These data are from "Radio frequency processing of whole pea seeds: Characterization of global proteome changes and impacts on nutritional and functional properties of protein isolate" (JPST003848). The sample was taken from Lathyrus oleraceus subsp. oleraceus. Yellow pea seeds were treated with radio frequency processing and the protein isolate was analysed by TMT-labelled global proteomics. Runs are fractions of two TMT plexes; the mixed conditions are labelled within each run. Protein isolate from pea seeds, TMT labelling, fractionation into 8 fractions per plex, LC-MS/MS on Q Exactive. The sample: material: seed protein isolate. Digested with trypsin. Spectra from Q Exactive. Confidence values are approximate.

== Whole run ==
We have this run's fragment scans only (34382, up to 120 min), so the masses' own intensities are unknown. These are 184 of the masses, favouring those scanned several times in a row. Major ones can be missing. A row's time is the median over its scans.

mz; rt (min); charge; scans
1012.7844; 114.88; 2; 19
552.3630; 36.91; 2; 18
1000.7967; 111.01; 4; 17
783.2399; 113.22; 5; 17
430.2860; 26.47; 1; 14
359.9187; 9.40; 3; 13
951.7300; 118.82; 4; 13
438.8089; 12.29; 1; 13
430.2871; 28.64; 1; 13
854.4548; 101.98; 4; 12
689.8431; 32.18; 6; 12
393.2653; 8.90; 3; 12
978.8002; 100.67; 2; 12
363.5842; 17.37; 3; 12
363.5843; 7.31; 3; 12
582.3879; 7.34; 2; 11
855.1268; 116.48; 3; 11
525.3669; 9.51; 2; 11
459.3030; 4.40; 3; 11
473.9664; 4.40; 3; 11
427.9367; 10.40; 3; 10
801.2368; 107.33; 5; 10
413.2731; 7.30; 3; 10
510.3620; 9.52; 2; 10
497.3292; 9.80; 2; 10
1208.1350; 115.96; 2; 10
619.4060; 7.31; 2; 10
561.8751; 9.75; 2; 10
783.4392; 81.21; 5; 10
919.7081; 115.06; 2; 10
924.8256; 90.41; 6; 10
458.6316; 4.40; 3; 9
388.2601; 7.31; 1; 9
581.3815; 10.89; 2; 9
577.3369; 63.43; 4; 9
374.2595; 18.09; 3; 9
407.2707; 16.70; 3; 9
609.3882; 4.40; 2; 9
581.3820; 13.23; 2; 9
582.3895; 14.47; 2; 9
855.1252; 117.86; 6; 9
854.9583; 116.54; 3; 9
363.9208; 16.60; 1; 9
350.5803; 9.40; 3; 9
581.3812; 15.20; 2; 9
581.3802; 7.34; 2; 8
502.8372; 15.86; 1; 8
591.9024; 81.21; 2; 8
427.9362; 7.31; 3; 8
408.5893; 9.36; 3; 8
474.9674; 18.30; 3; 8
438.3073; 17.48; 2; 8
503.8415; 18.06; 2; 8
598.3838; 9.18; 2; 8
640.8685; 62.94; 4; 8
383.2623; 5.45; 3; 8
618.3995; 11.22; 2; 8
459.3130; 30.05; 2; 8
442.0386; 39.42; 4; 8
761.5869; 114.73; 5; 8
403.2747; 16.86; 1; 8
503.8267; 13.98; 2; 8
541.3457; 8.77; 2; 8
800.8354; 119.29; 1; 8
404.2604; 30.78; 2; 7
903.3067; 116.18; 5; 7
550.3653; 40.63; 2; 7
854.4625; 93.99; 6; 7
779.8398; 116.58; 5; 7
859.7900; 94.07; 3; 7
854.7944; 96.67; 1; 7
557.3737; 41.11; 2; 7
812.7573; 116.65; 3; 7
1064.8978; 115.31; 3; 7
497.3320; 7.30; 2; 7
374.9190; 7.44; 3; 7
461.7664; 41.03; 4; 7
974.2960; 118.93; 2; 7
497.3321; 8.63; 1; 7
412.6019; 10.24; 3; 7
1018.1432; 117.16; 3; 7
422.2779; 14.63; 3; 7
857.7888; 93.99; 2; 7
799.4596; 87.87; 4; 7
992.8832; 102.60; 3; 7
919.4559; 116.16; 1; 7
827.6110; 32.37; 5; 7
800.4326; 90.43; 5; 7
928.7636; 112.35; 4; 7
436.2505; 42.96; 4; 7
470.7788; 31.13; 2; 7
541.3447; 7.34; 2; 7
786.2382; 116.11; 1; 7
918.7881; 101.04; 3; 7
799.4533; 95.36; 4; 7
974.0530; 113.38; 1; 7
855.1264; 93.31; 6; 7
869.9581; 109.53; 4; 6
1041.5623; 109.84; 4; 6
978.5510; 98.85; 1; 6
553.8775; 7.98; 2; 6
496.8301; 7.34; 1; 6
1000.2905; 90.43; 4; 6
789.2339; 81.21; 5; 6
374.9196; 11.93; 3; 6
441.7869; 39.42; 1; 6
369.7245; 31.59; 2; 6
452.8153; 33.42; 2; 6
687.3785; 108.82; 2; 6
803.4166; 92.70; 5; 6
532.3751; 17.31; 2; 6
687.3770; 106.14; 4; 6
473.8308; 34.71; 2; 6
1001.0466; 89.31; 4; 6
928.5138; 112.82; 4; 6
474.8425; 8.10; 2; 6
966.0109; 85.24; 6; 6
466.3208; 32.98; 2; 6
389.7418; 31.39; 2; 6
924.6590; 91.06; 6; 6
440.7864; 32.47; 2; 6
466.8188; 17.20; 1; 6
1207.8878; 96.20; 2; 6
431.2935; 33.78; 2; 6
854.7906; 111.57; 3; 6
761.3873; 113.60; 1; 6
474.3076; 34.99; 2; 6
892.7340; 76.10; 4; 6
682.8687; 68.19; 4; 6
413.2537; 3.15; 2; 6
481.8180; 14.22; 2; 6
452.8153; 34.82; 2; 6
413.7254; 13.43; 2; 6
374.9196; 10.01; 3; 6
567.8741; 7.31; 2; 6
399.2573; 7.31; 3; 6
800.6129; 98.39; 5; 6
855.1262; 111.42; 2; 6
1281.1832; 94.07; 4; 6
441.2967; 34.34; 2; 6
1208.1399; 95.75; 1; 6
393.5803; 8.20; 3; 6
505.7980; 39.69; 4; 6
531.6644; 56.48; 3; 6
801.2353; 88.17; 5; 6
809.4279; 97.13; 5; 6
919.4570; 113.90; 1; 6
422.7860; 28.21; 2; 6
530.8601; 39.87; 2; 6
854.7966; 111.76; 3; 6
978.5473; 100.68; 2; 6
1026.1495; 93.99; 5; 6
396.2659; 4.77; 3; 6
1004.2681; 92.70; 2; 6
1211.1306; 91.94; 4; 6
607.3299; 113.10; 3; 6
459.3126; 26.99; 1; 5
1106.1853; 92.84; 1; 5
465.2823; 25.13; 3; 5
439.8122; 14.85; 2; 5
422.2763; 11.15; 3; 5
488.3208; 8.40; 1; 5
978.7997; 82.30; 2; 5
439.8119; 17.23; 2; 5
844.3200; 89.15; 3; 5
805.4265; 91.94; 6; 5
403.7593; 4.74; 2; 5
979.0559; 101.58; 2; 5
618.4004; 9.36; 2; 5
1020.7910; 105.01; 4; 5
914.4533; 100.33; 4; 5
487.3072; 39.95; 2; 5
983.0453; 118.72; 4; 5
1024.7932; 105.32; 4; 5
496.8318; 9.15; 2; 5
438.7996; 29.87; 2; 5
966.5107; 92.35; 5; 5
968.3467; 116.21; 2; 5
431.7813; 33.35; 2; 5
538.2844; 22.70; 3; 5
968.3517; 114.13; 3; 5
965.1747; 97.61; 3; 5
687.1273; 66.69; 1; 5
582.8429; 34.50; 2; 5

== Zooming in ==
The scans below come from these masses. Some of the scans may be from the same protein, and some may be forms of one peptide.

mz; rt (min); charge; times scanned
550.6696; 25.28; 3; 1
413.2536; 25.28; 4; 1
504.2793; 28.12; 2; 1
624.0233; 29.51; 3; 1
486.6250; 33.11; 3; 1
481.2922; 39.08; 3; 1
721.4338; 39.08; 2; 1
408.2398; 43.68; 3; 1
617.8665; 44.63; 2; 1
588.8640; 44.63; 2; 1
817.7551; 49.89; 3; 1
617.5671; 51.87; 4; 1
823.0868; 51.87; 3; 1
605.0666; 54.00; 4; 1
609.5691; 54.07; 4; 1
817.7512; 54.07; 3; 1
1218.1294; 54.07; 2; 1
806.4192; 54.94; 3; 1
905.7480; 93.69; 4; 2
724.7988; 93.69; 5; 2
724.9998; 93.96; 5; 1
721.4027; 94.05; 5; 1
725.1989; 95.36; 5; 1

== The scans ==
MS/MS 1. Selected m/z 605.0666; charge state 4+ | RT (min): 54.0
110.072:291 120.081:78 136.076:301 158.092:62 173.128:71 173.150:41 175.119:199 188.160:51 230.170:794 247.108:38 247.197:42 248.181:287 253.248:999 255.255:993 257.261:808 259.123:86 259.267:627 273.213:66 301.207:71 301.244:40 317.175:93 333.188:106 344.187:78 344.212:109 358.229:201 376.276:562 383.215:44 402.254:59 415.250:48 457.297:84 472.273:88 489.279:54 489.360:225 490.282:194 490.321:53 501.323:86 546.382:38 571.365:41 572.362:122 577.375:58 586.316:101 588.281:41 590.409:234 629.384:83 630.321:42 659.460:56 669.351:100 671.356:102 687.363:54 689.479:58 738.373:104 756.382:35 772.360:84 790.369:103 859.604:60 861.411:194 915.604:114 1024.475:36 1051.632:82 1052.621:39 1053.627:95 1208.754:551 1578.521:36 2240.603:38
What each peak is: 175.119 -> y1, 333.188 -> y3, 630.321 -> y6, 301.207 -> b1, 402.254 -> b2, 501.323 -> b3, 572.362 -> b4, 629.384 -> b5, 158.092 -> y1-NH3, 273.213 -> a1, 110.072 -> imm. H, 136.076 -> imm. Y, 230.170 -> tag ion
Putative peptide: [TMT6plex]-ATVAGWTASHYATQLT[Dehydrated]VDGTR [15%]; [TMT6plex]-ATVAGWTASHYATQLTVD[Dehydrated]GTR [15%]
The peaks do not settle the modification site.
Source protein: Seed biotin-containing protein SBP65 (SBP65, Q41060), if the peptide is right

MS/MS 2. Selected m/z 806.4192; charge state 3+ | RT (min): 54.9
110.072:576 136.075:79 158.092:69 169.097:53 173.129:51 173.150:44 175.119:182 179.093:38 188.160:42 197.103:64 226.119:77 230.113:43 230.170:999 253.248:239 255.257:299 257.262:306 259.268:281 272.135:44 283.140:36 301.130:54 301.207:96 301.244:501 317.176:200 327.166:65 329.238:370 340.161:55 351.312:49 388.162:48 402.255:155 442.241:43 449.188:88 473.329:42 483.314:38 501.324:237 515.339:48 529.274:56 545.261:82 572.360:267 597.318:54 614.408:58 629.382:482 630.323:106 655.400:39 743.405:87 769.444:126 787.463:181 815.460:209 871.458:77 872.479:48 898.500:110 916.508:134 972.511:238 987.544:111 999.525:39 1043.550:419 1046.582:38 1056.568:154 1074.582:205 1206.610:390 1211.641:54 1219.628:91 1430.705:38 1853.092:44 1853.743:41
What each peak is: 175.119 -> y1, 529.274 -> y5, 630.323 -> y6, 743.405 -> y7, 871.458 -> y8, 972.511 -> y9, 1043.550 -> y10, 1206.610 -> y11, 1430.705 -> y13, 301.207 -> b1, 402.255 -> b2, 501.324 -> b3, 572.360 -> b4, 629.382 -> b5, 815.460 -> b6, 916.508 -> b7, 987.544 -> b8, 1074.582 -> b9, 1211.641 -> b10, 158.092 -> y1-NH3, 483.314 -> b3-H2O, 898.500 -> b7-H2O, 1056.568 -> b9-H2O, 597.318 -> b10-H2O²⁺, 473.329 -> a3, 787.463 -> a6, 1046.582 -> a9, 230.113 -> internal TQ, 301.130 -> internal HY, 388.162 -> internal SHY, 110.072 -> imm. H, 136.075 -> imm. Y, 230.170 -> tag ion
Putative peptide: [TMT6plex]-ATVAGWTASHYATQLTVD[Dehydrated]GTR [70%]; [TMT6plex]-ATVAGWTASHYATQLTVDGT[Dehydrated]R [10%]; [TMT6plex]-ATVAGWTASHYATQLT[Dehydrated]VDGTR [5%]
The peaks do not settle the modification site.
Source protein: Seed biotin-containing protein SBP65 (SBP65, Q41060)

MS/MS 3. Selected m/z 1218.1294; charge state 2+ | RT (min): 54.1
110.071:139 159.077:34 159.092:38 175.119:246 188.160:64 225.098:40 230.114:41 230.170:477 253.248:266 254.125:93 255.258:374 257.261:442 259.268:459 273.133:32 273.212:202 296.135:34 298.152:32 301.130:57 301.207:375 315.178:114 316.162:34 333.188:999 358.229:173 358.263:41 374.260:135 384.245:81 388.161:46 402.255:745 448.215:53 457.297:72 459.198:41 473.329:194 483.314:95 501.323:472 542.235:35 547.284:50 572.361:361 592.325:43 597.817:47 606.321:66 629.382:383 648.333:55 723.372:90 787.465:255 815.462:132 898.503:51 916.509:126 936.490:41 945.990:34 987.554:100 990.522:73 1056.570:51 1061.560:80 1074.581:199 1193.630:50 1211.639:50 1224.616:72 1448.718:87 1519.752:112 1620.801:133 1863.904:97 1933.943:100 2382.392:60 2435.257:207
What each peak is: 175.119 -> y1, 333.188 -> y3, 448.215 -> y4, 547.284 -> y5, 648.333 -> y6, 990.522 -> y9, 1061.560 -> y10, 1224.616 -> y11, 1448.718 -> y13, 1519.752 -> y14, 1620.801 -> y15, 1863.904 -> y17, 301.207 -> b1, 402.255 -> b2, 501.323 -> b3, 572.361 -> b4, 629.382 -> b5, 815.462 -> b6, 916.509 -> b7, 987.554 -> b8, 1074.581 -> b9, 1211.639 -> b10, 606.321 -> b10²⁺, 723.372 -> b12²⁺, 315.178 -> y3-H2O, 316.162 -> y3-NH3, 384.245 -> b2-H2O, 483.314 -> b3-H2O, 898.503 -> b7-H2O, 1056.570 -> b9-H2O, 1193.630 -> b10-H2O, 273.212 -> a1, 374.260 -> a2, 473.329 -> a3, 787.465 -> a6, 2435.257 -> parent, 159.077 -> internal AS, 225.098 -> internal SH, 230.114 -> internal TQ, 273.133 -> internal HY-CO, 296.135 -> internal ASH, 301.130 -> internal HY, 388.161 -> internal SHY, 459.198 -> internal ASHY, 110.071 -> imm. H, 159.092 -> imm. W, 230.170 -> tag ion
Putative peptide: [TMT6plex]-ATVAGWTASHYATQLTVDGTR [99%]
Source protein: Seed biotin-containing protein SBP65 (SBP65, Q41060)

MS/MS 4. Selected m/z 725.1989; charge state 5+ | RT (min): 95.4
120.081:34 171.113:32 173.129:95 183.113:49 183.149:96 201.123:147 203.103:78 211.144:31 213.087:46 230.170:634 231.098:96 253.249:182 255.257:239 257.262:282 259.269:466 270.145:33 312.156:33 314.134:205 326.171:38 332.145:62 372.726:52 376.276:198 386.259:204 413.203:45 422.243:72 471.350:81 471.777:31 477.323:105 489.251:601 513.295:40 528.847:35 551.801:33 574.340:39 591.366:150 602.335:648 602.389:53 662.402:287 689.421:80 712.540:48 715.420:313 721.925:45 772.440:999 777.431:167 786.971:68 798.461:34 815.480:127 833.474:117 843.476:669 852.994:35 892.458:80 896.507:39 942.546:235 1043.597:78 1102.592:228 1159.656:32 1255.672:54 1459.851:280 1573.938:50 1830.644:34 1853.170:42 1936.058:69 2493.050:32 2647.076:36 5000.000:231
What each peak is: 376.276 -> y1, 477.323 -> y2, 591.366 -> y3, 662.402 -> y4, 777.431 -> y5, 892.458 -> y6, 1102.592 -> y8, 551.801 -> y8²⁺, 1459.851 -> y9, 786.971 -> y10²⁺, 489.251 -> b3, 602.335 -> b4, 715.420 -> b5, 772.440 -> b6, 843.476 -> b7, 942.546 -> b8, 1043.597 -> b9, 574.340 -> y3-NH3, 1255.672 -> b11-H2O, 815.480 -> a7, 171.113 -> internal LG, 173.129 -> internal VT-CO, 183.113 -> internal VT-H2O, 183.149 -> internal PI-CO, 201.123 -> internal VT, 203.103 -> internal TE-CO, 211.144 -> internal PI, 213.087 -> internal TE-H2O, 231.098 -> internal TE, 314.134 -> internal TET-H2O, 326.171 -> internal PID, 332.145 -> internal TET, 471.350 -> internal IK[TMT6plex], 602.389 -> internal MIK[TMT6plex], 689.421 -> internal SMIK[TMT6plex], 230.170 -> tag ion
Putative peptide: [TMT6plex]-GSDILGAVTETVSDIGSSMIK[TMT6plex]PIDN[Deamidated]ANTK[TMT6plex] [99%]
Source protein: Seed biotin-containing protein SBP65 (SBP65, Q41060)

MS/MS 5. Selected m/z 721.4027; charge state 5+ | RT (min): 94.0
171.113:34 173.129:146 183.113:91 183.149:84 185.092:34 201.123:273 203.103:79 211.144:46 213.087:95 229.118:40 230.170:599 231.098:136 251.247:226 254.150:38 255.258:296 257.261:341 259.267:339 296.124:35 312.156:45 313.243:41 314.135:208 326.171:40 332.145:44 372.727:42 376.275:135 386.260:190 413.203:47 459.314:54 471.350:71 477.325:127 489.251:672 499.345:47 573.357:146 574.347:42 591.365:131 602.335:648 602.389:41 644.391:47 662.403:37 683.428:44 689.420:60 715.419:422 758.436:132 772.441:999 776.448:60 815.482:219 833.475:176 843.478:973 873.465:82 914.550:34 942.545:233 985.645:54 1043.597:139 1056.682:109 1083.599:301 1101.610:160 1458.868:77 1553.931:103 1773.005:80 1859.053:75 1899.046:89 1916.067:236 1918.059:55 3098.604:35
What each peak is: nothing assigned
Putative peptide: unknown

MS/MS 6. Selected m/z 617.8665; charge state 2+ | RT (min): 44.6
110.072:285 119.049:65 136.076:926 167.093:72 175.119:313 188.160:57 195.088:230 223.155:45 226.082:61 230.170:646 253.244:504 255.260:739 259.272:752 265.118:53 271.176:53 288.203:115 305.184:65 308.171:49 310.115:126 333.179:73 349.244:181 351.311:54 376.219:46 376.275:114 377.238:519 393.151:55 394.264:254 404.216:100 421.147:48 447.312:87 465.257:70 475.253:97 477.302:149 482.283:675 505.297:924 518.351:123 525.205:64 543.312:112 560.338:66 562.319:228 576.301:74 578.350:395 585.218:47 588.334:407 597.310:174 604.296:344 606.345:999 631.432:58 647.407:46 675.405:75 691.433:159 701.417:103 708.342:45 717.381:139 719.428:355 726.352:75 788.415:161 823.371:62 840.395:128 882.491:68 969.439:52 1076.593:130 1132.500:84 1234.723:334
What each peak is: 376.275 -> y1, 447.312 -> y2, 518.351 -> y3, 631.432 -> y4, 333.179 -> b1, 404.216 -> b2, 475.253 -> b3, 604.296 -> b4, 717.381 -> b5, 788.415 -> b6, 305.184 -> a1, 376.219 -> a2, 576.301 -> a4, 1234.723 -> parent, 230.170 -> tag ion
Putative peptide: [+229.1629]-CAAEIAAK[+229.1629] [90%]
Source protein: Seed biotin-containing protein SBP65 (SBP65, Q41060)

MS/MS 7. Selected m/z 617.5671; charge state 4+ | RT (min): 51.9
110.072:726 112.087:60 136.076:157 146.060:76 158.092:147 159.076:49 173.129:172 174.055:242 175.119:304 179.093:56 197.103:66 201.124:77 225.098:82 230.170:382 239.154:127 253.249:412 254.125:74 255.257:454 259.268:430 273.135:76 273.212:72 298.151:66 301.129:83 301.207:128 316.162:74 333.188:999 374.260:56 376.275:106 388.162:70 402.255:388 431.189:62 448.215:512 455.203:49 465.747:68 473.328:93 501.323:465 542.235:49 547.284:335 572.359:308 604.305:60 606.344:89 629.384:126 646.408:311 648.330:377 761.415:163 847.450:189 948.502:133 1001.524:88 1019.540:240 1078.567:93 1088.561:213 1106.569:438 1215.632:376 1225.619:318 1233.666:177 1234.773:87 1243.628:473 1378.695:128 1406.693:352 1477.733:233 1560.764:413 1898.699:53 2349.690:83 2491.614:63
Compared with scan 3, the neutral mass is about 32.00 Da heavier. The peaks in common include scan 3's b3, b4, b5, y1, y3, y4, y5 and y6. Moved by the same mass: that scan's b6 to 847.450, b7 to 948.502, b8 to 1019.540, b9 to 1106.569, b10 to 1243.628.
What each peak is: 175.119 -> y1, 333.188 -> y3, 448.215 -> y4, 547.284 -> y5, 648.330 -> y6, 761.415 -> y7, 301.207 -> b1, 402.255 -> b2, 501.323 -> b3, 572.359 -> b4, 629.384 -> b5, 847.450 -> b6, 948.502 -> b7, 1019.540 -> b8, 1106.569 -> b9, 1243.628 -> b10, 1406.693 -> b11, 1477.733 -> b12, 158.092 -> y1-NH3, 316.162 -> y3-NH3, 431.189 -> y4-NH3, 604.305 -> y11-NH3²⁺, 1001.524 -> b8-H2O, 1088.561 -> b9-H2O, 1225.619 -> b10-H2O, 1560.764 -> b13-H2O, 273.212 -> a1, 374.260 -> a2, 473.328 -> a3, 1078.567 -> a9, 1215.632 -> a10, 1378.695 -> a11, 159.076 -> internal AS, 173.129 -> internal TV-CO, 197.103 -> internal SH-CO, 201.124 -> internal TV, 225.098 -> internal SH, 273.135 -> internal HY-CO, 301.129 -> internal HY, 388.162 -> internal SHY, 110.072 -> imm. H, 112.087 -> imm. R-NH3, 136.076 -> imm. Y, 230.170 -> tag ion
Putative peptide: [TMT6plex]-ATVAGW[Dioxidation]TASHYATQLTVDGTR [90%]
Source protein: Seed biotin-containing protein SBP65 (SBP65, Q41060)

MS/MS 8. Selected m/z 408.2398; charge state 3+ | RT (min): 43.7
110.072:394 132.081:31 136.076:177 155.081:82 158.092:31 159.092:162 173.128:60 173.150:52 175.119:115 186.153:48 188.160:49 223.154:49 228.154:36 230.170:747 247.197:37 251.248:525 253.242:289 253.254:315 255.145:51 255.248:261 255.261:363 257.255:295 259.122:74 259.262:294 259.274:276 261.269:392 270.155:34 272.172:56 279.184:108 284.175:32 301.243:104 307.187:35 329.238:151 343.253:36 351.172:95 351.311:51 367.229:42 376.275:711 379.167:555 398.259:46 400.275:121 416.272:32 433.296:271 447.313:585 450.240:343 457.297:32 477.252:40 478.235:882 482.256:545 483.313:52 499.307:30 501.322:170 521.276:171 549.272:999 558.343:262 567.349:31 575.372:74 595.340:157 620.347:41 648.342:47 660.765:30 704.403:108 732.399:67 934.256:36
What each peak is: 376.275 -> y1, 447.313 -> y2, 575.372 -> y3, 379.167 -> b1, 478.235 -> b2, 549.272 -> b3, 648.342 -> b4, 558.343 -> y3-NH3, 351.172 -> a1, 450.240 -> a2, 521.276 -> a3, 620.347 -> a4, 230.170 -> tag ion
Putative peptide: [+229.1629]-C[+45.9877]VAVQAK[+229.1629] [90%]
Source protein: Seed biotin-containing protein SBP65 (SBP65, Q41060)

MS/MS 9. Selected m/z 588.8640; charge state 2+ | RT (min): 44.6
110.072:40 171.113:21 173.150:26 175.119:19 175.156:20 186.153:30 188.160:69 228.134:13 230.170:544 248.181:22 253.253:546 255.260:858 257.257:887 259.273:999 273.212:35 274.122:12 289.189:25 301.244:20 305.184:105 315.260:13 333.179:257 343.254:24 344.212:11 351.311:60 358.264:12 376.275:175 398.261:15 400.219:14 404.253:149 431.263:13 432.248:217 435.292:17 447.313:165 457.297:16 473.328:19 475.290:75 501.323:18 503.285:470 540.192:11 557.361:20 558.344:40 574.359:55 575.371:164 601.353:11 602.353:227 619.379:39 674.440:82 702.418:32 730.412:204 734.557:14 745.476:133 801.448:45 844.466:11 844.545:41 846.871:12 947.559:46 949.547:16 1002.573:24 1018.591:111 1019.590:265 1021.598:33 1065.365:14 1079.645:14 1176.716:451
Against scan 8, the neutral mass is about 45.98 Da lighter. Shared peaks include that scan's y1, y2 and y3. Shifted by that mass: that scan's b1 to 333.179, b2 to 432.248, b3 to 503.285, b4 to 602.353.
What each peak is: 376.275 -> y1, 447.313 -> y2, 575.371 -> y3, 674.440 -> y4, 745.476 -> y5, 844.545 -> y6, 333.179 -> b1, 432.248 -> b2, 503.285 -> b3, 602.353 -> b4, 730.412 -> b5, 801.448 -> b6, 358.264 -> y1-H2O, 557.361 -> y3-H2O, 558.344 -> y3-NH3, 305.184 -> a1, 404.253 -> a2, 475.290 -> a3, 574.359 -> a4, 702.418 -> a5, 1176.716 -> parent, 230.170 -> tag ion
Putative peptide: [+229.1629]-CVAVQAK[+229.1629] [90%]
Source protein: Seed biotin-containing protein SBP65 (SBP65, Q41060)

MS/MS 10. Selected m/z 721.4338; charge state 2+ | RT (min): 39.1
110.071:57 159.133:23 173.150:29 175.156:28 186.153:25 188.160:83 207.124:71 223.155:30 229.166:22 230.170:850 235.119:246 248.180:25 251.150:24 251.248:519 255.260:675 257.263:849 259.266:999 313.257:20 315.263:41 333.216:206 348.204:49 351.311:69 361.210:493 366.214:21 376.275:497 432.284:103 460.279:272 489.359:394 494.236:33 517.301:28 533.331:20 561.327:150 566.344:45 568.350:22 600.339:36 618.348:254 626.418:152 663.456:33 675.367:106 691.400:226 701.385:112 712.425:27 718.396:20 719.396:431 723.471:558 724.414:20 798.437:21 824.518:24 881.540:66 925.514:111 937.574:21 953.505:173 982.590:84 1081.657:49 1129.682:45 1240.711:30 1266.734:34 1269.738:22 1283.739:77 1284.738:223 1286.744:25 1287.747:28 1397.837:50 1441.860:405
What each peak is: 376.275 -> y1, 489.359 -> y2, 626.418 -> y3, 723.471 -> y4, 824.518 -> y5, 881.540 -> y6, 982.590 -> y7, 1081.657 -> y8, 361.210 -> b1, 460.279 -> b2, 561.327 -> b3, 618.348 -> b4, 719.396 -> b5, 953.505 -> b7, 600.339 -> b4-H2O, 701.385 -> b5-H2O, 798.437 -> b6-H2O, 333.216 -> a1, 432.284 -> a2, 533.331 -> a3, 691.400 -> a5, 925.514 -> a7, 712.425 -> parent-H2O²⁺, 1441.860 -> parent, 348.204 -> internal PHI, 110.071 -> imm. H, 230.170 -> tag ion
Putative peptide: [TMT6plex]-MVTGTPHIK[TMT6plex] [99%]
Source protein: Seed biotin-containing protein SBP65 (SBP65, Q41060)

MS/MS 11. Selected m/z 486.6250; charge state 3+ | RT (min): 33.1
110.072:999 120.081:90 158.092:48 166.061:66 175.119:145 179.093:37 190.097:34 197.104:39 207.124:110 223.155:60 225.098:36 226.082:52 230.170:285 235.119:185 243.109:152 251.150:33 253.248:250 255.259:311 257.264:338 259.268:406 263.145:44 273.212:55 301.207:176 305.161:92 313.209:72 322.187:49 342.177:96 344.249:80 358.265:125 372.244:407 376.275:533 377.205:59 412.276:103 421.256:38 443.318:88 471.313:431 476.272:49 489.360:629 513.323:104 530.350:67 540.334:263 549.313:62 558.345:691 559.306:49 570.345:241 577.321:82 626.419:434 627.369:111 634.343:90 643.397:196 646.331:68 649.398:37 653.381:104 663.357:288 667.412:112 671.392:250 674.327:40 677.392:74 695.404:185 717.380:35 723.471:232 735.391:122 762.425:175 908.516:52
Compared with scan 10, the neutral mass is about 16.00 Da heavier. Shared peaks include that scan's y1, y2, y3 and y4. Shifted by that mass: that scan's b1 to 377.205, b2 to 476.272, b3 to 577.321, b4 to 634.343, b5 to 735.391.
What each peak is: 376.275 -> y1, 489.360 -> y2, 626.419 -> y3, 723.471 -> y4, 377.205 -> b1, 476.272 -> b2, 577.321 -> b3, 634.343 -> b4, 735.391 -> b5, 358.265 -> y1-H2O, 412.276 -> b2-CH4SO, 513.323 -> b3-CH4SO, 559.306 -> b3-H2O, 570.345 -> b4-CH4SO, 671.392 -> b5-CH4SO, 717.380 -> b5-H2O, 110.072 -> imm. H, 230.170 -> tag ion
Putative peptide: [TMT6plex]-M[Oxidation]VTGTPHIK[TMT6plex] [99%]
Source protein: Seed biotin-containing protein SBP65 (SBP65, Q41060)
Further peaks fit a co-eluting peptide: [TMT6plex]-AAVSHVNQVFR [z=3] - 175.119 -> y1, 322.187 -> y2, 372.244 -> b2, 421.256 -> y3, 471.313 -> b3, 549.313 -> y4, 558.345 -> b4, 663.357 -> y5, 695.404 -> b5, 762.425 -> y6, 908.516 -> b7

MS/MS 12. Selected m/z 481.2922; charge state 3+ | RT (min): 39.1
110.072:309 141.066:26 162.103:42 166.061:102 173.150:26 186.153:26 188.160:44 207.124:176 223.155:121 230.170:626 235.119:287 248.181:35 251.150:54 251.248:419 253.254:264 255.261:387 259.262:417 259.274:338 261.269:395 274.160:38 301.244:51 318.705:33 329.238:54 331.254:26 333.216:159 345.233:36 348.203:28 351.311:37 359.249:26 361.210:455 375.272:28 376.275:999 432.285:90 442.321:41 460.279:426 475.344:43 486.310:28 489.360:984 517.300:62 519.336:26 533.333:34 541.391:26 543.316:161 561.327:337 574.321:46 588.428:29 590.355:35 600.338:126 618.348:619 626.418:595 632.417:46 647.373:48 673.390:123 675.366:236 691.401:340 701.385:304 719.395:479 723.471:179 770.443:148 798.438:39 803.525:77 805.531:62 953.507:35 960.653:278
The same neutral mass as scan 10, in a different charge state and at about the same time. The peaks in common include scan 10's b3, b4, b5, b7, y1, y2, y3 and y4.
What each peak is: 376.275 -> y1, 489.360 -> y2, 626.418 -> y3, 723.471 -> y4, 361.210 -> b1, 460.279 -> b2, 561.327 -> b3, 618.348 -> b4, 719.395 -> b5, 953.507 -> b7, 359.249 -> y1-NH3, 543.316 -> b3-H2O, 600.338 -> b4-H2O, 701.385 -> b5-H2O, 798.438 -> b6-H2O, 333.216 -> a1, 432.285 -> a2, 533.333 -> a3, 590.355 -> a4, 691.401 -> a5, 207.124 -> internal PH-CO, 223.155 -> internal HI-CO, 235.119 -> internal PH, 251.150 -> internal HI, 348.203 -> internal PHI, 110.072 -> imm. H, 230.170 -> tag ion
Putative peptide: [TMT6plex]-MVTGTPHIK[TMT6plex] [99%]
Source protein: Seed biotin-containing protein SBP65 (SBP65, Q41060)

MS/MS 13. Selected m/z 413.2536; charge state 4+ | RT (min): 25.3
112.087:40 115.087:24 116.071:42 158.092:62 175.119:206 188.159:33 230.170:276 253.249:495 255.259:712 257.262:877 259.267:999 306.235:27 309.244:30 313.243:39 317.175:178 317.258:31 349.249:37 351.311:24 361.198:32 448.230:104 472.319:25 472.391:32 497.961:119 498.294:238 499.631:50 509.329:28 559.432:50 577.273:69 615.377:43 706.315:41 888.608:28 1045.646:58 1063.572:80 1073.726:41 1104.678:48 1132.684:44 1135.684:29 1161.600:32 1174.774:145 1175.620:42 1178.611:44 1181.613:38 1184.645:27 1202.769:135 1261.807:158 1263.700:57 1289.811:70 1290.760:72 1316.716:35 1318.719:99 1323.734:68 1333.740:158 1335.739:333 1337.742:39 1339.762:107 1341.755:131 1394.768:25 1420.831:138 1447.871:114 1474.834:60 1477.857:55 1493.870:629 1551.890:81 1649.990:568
What each peak is: 175.119 -> y1, 361.198 -> y2, 448.230 -> y3, 577.273 -> y4, 706.315 -> y5, 1063.572 -> y6, 1073.726 -> b3, 1202.769 -> b4, 1289.811 -> b5, 158.092 -> y1-NH3, 559.432 -> a1, 1174.774 -> a4, 1261.807 -> a5, 1649.990 -> parent, 112.087 -> imm. R-NH3, 230.170 -> tag ion
Putative peptide: [TMT6plex]-K[TMT6plex]K[TMT6plex]EESWR [90%]
Source protein: Seed biotin-containing protein SBP65 (SBP65, Q41060)

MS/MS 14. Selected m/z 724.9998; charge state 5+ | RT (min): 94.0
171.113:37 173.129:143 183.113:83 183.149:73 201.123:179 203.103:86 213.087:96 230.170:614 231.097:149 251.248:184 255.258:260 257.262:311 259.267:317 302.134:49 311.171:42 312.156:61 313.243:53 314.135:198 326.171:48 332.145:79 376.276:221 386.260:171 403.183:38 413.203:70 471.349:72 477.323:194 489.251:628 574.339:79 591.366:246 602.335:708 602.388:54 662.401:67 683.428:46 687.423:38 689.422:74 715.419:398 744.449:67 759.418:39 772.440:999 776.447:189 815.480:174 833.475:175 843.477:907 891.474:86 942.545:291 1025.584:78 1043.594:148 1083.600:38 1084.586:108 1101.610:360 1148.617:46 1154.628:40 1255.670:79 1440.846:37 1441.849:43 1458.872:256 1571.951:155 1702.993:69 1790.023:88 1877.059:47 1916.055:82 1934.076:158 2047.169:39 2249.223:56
Against scan 4, this peptide measures about 1.00 Da lighter. Shared peaks include that scan's b6, b7, b8, b9, y1, y2, y3 and y4. Shifted by that mass: scan 4's y5 to 776.447, y6 to 891.474, y8 to 1101.610, y9 to 1458.872.
What each peak is: 376.276 -> y1, 477.323 -> y2, 591.366 -> y3, 662.401 -> y4, 776.447 -> y5, 891.474 -> y6, 1101.610 -> y8, 1458.872 -> y9, 1571.951 -> y10, 1702.993 -> y11, 1790.023 -> y12, 1877.059 -> y13, 1934.076 -> y14, 2047.169 -> y15, 2249.223 -> y17, 489.251 -> b3, 602.335 -> b4, 715.419 -> b5, 772.440 -> b6, 843.477 -> b7, 942.545 -> b8, 1043.594 -> b9, 574.339 -> y3-NH3, 759.418 -> y5-NH3, 1083.600 -> y8-H2O, 1084.586 -> y8-NH3, 1440.846 -> y9-H2O, 1441.849 -> y9-NH3, 1916.055 -> y14-H2O, 1025.584 -> b9-H2O, 1154.628 -> b10-H2O, 1255.670 -> b11-H2O, 687.423 -> a5, 744.449 -> a6, 815.480 -> a7, 171.113 -> internal LG, 173.129 -> internal VT-CO, 183.113 -> internal VT-H2O, 201.123 -> internal VT, 203.103 -> internal TE-CO, 213.087 -> internal TE-H2O, 231.097 -> internal TE, 302.134 -> internal VSD, 314.135 -> internal TET-H2O, 326.171 -> internal PID, 332.145 -> internal TET, 403.183 -> internal TVSD, 471.349 -> internal IK[TMT6plex], 602.388 -> internal MIK[TMT6plex], 683.428 -> internal K[TMT6plex]PID, 689.422 -> internal SMIK[TMT6plex], 230.170 -> tag ion
Putative peptide: [TMT6plex]-GSDILGAVTETVSDIGSSMIK[TMT6plex]PIDNANTK[TMT6plex] [99%]
Source protein: Seed biotin-containing protein SBP65 (SBP65, Q41060)

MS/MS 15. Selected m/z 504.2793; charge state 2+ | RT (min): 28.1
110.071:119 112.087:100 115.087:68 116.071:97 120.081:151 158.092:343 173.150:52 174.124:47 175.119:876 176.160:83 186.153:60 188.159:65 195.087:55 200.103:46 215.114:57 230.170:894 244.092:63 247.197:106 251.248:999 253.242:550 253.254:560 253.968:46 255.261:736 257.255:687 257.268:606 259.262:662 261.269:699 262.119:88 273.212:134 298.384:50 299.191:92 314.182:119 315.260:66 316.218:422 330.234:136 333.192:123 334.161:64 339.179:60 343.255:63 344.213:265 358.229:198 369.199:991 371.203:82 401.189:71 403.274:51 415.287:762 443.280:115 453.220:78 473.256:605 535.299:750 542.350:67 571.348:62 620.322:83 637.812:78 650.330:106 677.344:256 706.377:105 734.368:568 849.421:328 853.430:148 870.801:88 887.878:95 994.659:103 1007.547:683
What each peak is: 175.119 -> y1, 535.299 -> y5, 650.330 -> y6, 358.229 -> b1, 473.256 -> b2, 620.322 -> b3, 677.344 -> b4, 734.368 -> b5, 158.092 -> y1-NH3, 314.182 -> y3-NH3, 371.203 -> y4-NH3, 330.234 -> a1, 706.377 -> a5, 1007.547 -> parent, 262.119 -> internal FGG, 112.087 -> imm. R-NH3, 120.081 -> imm. F, 230.170 -> tag ion
Putative peptide: [TMT6plex]-QDFGGVR [99%]
Source protein: a variant or close relative of Seed biotin-containing protein SBP65 (SBP65, Q41060)

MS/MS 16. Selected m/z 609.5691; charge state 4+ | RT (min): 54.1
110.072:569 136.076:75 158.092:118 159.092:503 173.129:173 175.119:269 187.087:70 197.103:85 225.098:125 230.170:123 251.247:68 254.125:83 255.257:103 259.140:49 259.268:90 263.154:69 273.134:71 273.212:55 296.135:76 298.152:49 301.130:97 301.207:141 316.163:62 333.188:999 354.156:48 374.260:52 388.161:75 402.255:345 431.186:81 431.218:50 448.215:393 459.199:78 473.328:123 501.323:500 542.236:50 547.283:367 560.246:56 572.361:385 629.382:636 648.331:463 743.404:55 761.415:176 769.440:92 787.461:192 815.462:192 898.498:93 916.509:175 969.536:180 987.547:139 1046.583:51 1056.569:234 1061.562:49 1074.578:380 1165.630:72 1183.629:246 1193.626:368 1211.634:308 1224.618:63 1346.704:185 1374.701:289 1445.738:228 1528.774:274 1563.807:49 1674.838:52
The same neutral mass as scan 3, in a different charge state and at about the same time. Shared peaks include scan 3's b10, y1, y3, y4, y5, y6, y10 and y11.
What each peak is: 175.119 -> y1, 333.188 -> y3, 448.215 -> y4, 547.283 -> y5, 648.331 -> y6, 761.415 -> y7, 1061.562 -> y10, 1224.618 -> y11, 301.207 -> b1, 402.255 -> b2, 501.323 -> b3, 572.361 -> b4, 629.382 -> b5, 815.462 -> b6, 916.509 -> b7, 987.547 -> b8, 1074.578 -> b9, 1211.634 -> b10, 1374.701 -> b11, 1445.738 -> b12, 1674.838 -> b14, 158.092 -> y1-NH3, 259.140 -> y2-NH3, 316.163 -> y3-NH3, 431.186 -> y4-NH3, 743.404 -> y7-H2O, 898.498 -> b7-H2O, 969.536 -> b8-H2O, 1056.569 -> b9-H2O, 1193.626 -> b10-H2O, 1528.774 -> b13-H2O, 273.212 -> a1, 374.260 -> a2, 473.328 -> a3, 787.461 -> a6, 1046.583 -> a9, 1346.704 -> a11, 197.103 -> internal SH-CO, 225.098 -> internal SH, 273.134 -> internal HY-CO, 296.135 -> internal ASH, 301.130 -> internal HY, 388.161 -> internal SHY, 459.199 -> internal ASHY, 110.072 -> imm. H, 136.076 -> imm. Y, 159.092 -> imm. W, 230.170 -> tag ion
Putative peptide: [TMT6plex]-ATVAGWTASHYATQLTVDGTR [99%]
Source protein: Seed biotin-containing protein SBP65 (SBP65, Q41060)

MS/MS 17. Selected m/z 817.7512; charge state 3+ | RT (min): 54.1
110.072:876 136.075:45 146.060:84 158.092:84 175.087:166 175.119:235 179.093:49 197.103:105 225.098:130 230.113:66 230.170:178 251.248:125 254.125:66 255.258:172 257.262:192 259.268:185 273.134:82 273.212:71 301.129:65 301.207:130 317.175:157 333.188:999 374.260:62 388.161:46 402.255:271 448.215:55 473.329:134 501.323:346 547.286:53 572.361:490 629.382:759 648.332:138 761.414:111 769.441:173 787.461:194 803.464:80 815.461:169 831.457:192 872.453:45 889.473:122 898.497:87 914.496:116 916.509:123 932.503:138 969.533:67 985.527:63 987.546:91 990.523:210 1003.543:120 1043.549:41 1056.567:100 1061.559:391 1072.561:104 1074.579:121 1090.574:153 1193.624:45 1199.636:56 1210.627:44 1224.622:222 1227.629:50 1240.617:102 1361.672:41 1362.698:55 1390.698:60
What each peak is: 175.119 -> y1, 333.188 -> y3, 448.215 -> y4, 547.286 -> y5, 648.332 -> y6, 761.414 -> y7, 889.473 -> y8, 990.523 -> y9, 1061.559 -> y10, 1224.622 -> y11, 1361.672 -> y12, 301.207 -> b1, 402.255 -> b2, 501.323 -> b3, 572.361 -> b4, 629.382 -> b5, 831.457 -> b6, 932.503 -> b7, 1003.543 -> b8, 1090.574 -> b9, 1227.629 -> b10, 1390.698 -> b11, 158.092 -> y1-NH3, 872.453 -> y8-NH3, 1043.549 -> y10-H2O, 914.496 -> b7-H2O, 985.527 -> b8-H2O, 1072.561 -> b9-H2O, 273.212 -> a1, 374.260 -> a2, 473.329 -> a3, 803.464 -> a6, 1199.636 -> a10, 1362.698 -> a11, 197.103 -> internal SH-CO, 225.098 -> internal SH, 230.113 -> internal TQ, 273.134 -> internal HY-CO, 301.129 -> internal HY, 388.161 -> internal SHY, 110.072 -> imm. H, 136.075 -> imm. Y, 230.170 -> tag ion
Putative peptide: [TMT6plex]-ATVAGW[Oxidation]TASHYATQLTVDGTR [45%]; [TMT6plex]-ATVAGWTASH[Oxidation]YATQLTVDGTR [25%]
The peaks do not settle the modification site.
Source protein: Seed biotin-containing protein SBP65 (SBP65, Q41060), if the peptide is right

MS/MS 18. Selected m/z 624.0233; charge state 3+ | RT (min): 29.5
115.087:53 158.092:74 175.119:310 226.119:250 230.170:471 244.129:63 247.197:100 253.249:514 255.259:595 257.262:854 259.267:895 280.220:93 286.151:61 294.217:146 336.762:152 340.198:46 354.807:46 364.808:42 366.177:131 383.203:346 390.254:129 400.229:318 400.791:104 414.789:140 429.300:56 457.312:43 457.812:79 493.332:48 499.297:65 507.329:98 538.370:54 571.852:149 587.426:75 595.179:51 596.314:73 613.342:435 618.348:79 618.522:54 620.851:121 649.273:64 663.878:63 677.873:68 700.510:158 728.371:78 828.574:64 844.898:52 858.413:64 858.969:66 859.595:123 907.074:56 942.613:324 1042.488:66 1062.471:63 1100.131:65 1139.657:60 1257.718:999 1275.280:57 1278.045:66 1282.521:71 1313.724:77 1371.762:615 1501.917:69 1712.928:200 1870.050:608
What each peak is: 175.119 -> y1, 400.229 -> y3, 499.297 -> y4, 613.342 -> y5, 728.371 -> y6, 1042.488 -> y9, 587.426 -> b1, 294.217 -> b1²⁺, 700.510 -> b2, 828.574 -> b3, 414.789 -> b3²⁺, 942.613 -> b4, 507.329 -> b5²⁺, 571.852 -> b6²⁺, 1257.718 -> b7, 1371.762 -> b8, 158.092 -> y1-NH3, 286.151 -> y2-NH3, 383.203 -> y3-NH3, 596.314 -> y5-NH3, 620.851 -> b7-NH3²⁺, 677.873 -> b8-NH3²⁺, 618.348 -> parent-NH3³⁺, 1870.050 -> parent, 226.119 -> internal PQ, 230.170 -> tag ion
Putative peptide: [TMT6plex]-K[TMT6plex]IQNAEDNVPQR [99%]
Source protein: a variant or close relative of Seed biotin-containing protein SBP65 (SBP65, Q41060)

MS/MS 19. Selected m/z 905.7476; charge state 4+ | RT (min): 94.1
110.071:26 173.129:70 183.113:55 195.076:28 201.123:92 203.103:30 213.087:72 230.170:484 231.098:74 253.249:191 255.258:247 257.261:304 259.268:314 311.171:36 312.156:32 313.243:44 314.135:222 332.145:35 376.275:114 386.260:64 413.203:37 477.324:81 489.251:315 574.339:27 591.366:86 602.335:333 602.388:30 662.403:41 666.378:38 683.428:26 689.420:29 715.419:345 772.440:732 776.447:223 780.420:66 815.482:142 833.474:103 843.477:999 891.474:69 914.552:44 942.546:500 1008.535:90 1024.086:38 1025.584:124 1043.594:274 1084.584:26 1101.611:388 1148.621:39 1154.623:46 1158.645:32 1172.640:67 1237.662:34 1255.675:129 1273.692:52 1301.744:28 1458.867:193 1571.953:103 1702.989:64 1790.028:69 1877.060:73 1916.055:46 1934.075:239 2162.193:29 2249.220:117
What each peak is: nothing assigned
Putative peptide: not identified

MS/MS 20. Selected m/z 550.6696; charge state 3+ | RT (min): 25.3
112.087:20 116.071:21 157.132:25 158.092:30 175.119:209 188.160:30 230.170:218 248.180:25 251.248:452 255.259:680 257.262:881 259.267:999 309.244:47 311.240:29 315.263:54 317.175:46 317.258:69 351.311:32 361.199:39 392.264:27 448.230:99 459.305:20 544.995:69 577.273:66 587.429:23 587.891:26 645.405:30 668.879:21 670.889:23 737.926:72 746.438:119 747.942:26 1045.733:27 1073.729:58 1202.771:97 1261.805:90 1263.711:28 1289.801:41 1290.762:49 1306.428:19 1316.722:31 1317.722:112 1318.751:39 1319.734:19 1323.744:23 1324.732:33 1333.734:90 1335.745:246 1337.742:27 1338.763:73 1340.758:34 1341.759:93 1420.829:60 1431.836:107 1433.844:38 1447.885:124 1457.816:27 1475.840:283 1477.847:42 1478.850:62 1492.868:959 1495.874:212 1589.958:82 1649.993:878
The same neutral mass as scan 13, in a different charge state and at about the same time. Shared peaks include that scan's b3, b4, b5, y1, y2, y3 and y4.
What each peak is: 175.119 -> y1, 361.199 -> y2, 448.230 -> y3, 577.273 -> y4, 587.429 -> b1, 1073.729 -> b3, 1202.771 -> b4, 1289.801 -> b5, 645.405 -> b5²⁺, 158.092 -> y1-NH3, 1045.733 -> a3, 1261.805 -> a5, 544.995 -> parent-NH3³⁺, 1649.993 -> parent, 112.087 -> imm. R-NH3, 230.170 -> tag ion
Putative peptide: [TMT6plex]-K[TMT6plex]K[TMT6plex]EESWR [90%]
Source protein: Seed biotin-containing protein SBP65 (SBP65, Q41060)

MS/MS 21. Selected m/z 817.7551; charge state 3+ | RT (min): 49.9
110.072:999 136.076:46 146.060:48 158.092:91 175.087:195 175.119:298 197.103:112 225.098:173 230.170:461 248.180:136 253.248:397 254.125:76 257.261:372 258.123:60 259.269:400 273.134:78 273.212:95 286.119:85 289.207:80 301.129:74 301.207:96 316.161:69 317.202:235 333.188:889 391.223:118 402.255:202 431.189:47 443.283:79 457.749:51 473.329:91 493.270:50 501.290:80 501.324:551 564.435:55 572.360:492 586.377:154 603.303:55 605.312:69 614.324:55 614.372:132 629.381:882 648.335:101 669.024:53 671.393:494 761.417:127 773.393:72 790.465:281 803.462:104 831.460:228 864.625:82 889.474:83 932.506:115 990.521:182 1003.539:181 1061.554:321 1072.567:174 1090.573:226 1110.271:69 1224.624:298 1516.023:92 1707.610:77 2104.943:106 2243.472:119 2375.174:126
Relative to scan 16, this peptide measures about 16.00 Da heavier. Recurring here: that scan's b4, b5, y1, y3, y6, y7, y10 and y11. Shifted by that mass: scan 16's b6 to 831.460, b7 to 932.506, b8 to 1003.539, b9 to 1090.573.
What each peak is: 175.119 -> y1, 333.188 -> y3, 648.335 -> y6, 761.417 -> y7, 889.474 -> y8, 990.521 -> y9, 1061.554 -> y10, 1224.624 -> y11, 301.207 -> b1, 402.255 -> b2, 501.324 -> b3, 572.360 -> b4, 629.381 -> b5, 831.460 -> b6, 932.506 -> b7, 1003.539 -> b8, 1090.573 -> b9, 614.324 -> b10²⁺, 158.092 -> y1-NH3, 316.161 -> y3-NH3, 431.189 -> y4-NH3, 1072.567 -> b9-H2O, 605.312 -> b10-H2O²⁺, 273.212 -> a1, 473.329 -> a3, 803.462 -> a6, 197.103 -> internal SH-CO, 225.098 -> internal SH, 273.134 -> internal HY-CO, 301.129 -> internal HY, 110.072 -> imm. H, 136.076 -> imm. Y, 230.170 -> tag ion
Putative peptide: [TMT6plex]-ATVAGW[Oxidation]TASHYATQLTVDGTR [90%]
Source protein: Seed biotin-containing protein SBP65 (SBP65, Q41060)

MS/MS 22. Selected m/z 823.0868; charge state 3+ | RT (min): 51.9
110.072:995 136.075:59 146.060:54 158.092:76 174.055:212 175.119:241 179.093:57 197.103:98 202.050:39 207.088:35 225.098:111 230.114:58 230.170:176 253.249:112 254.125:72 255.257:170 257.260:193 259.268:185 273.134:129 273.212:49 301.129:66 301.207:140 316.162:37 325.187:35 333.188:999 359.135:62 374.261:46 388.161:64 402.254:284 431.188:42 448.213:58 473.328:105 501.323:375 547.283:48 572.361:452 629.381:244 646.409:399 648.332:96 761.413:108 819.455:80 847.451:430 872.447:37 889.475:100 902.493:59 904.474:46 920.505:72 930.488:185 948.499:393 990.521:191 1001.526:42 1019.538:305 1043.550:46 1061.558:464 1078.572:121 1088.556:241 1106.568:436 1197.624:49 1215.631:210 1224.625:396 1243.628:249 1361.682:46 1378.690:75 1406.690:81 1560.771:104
Same neutral mass as scan 7, at another charge and at about the same time. The peaks in common include that scan's b10, b11, y1, y3, y4, y5, y6 and y7.
What each peak is: 175.119 -> y1, 333.188 -> y3, 448.213 -> y4, 547.283 -> y5, 648.332 -> y6, 761.413 -> y7, 889.475 -> y8, 990.521 -> y9, 1061.558 -> y10, 1224.625 -> y11, 1361.682 -> y12, 301.207 -> b1, 402.254 -> b2, 501.323 -> b3, 572.361 -> b4, 629.381 -> b5, 847.451 -> b6, 948.499 -> b7, 1019.538 -> b8, 1106.568 -> b9, 1243.628 -> b10, 1406.690 -> b11, 158.092 -> y1-NH3, 316.162 -> y3-NH3, 431.188 -> y4-NH3, 872.447 -> y8-NH3, 1043.550 -> y10-H2O, 930.488 -> b7-H2O, 1001.526 -> b8-H2O, 1088.556 -> b9-H2O, 1560.771 -> b13-H2O, 273.212 -> a1, 374.261 -> a2, 473.328 -> a3, 819.455 -> a6, 920.505 -> a7, 1078.572 -> a9, 1215.631 -> a10, 1378.690 -> a11, 197.103 -> internal SH-CO, 207.088 -> internal SH-H2O, 225.098 -> internal SH, 230.114 -> internal TQ, 273.134 -> internal HY-CO, 301.129 -> internal HY, 388.161 -> internal SHY, 110.072 -> imm. H, 136.075 -> imm. Y, 230.170 -> tag ion
Putative peptide: [TMT6plex]-ATVAGW[Dioxidation]TASHYATQLTVDGTR [90%]
Source protein: Seed biotin-containing protein SBP65 (SBP65, Q41060)

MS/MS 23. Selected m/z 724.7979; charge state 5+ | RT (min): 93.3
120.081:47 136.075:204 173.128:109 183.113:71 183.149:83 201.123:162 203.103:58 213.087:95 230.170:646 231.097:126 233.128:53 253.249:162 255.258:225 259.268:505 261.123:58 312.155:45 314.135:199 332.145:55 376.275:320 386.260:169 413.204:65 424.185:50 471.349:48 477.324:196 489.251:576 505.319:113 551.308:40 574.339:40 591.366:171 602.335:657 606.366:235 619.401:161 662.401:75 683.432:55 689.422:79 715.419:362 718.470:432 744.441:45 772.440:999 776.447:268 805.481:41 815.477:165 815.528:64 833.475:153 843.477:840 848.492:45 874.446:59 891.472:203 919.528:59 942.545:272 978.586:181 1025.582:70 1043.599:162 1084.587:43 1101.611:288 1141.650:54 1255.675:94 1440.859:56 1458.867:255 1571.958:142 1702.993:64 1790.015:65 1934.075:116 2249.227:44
What each peak is: nothing assigned
Putative peptide: unidentified

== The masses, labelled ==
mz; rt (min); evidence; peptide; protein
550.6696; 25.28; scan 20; [TMT6plex]-K[TMT6plex]K[TMT6plex]EESWR; SBP65
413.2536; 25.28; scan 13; [TMT6plex]-K[TMT6plex]K[TMT6plex]EESWR; SBP65
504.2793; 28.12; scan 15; [TMT6plex]-QDFGGVR; a variant or close relative of SBP65
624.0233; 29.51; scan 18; [TMT6plex]-K[TMT6plex]IQNAEDNVPQR; a variant or close relative of SBP65
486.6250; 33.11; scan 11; [TMT6plex]-M[Oxidation]VTGTPHIK[TMT6plex]; SBP65
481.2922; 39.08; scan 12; [TMT6plex]-MVTGTPHIK[TMT6plex]; SBP65
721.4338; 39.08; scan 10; [TMT6plex]-MVTGTPHIK[TMT6plex]; SBP65
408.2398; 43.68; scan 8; [+229.1629]-C[+45.9877]VAVQAK[+229.1629]; SBP65
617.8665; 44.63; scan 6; [+229.1629]-CAAEIAAK[+229.1629]; SBP65
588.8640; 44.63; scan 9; [+229.1629]-CVAVQAK[+229.1629]; SBP65
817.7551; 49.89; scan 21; [TMT6plex]-ATVAGW[Oxidation]TASHYATQLTVDGTR; SBP65
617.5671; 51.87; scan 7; [TMT6plex]-ATVAGW[Dioxidation]TASHYATQLTVDGTR; SBP65
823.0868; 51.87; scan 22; [TMT6plex]-ATVAGW[Dioxidation]TASHYATQLTVDGTR; SBP65
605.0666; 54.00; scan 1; [TMT6plex]-ATVAGWTASHYATQLT[Dehydrated]VDGTR (only a guess); SBP65, if the peptide is right
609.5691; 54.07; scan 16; [TMT6plex]-ATVAGWTASHYATQLTVDGTR; SBP65
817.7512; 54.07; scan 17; [TMT6plex]-ATVAGW[Oxidation]TASHYATQLTVDGTR (only a guess); SBP65, if the peptide is right
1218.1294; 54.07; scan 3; [TMT6plex]-ATVAGWTASHYATQLTVDGTR; SBP65
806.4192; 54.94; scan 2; [TMT6plex]-ATVAGWTASHYATQLTVD[Dehydrated]GTR (site uncertain); SBP65
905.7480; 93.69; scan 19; unknown; -
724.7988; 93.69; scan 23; unknown; -
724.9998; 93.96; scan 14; [TMT6plex]-GSDILGAVTETVSDIGSSMIK[TMT6plex]PIDNANTK[TMT6plex]; SBP65
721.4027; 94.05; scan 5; unknown; -
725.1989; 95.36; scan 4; [TMT6plex]-GSDILGAVTETVSDIGSSMIK[TMT6plex]PIDN[Deamidated]ANTK[TMT6plex]; SBP65

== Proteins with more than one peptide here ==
- Scans 2, 3, 4, 6, 7, 8, 9, 10, 11, 12, 13, 14, 15, 16, 18, 20, 21 and 22: 8 peptides of Seed biotin-containing protein SBP65 (SBP65, Q41060) or of its close relatives. Scans 1 and 17 may belong here too.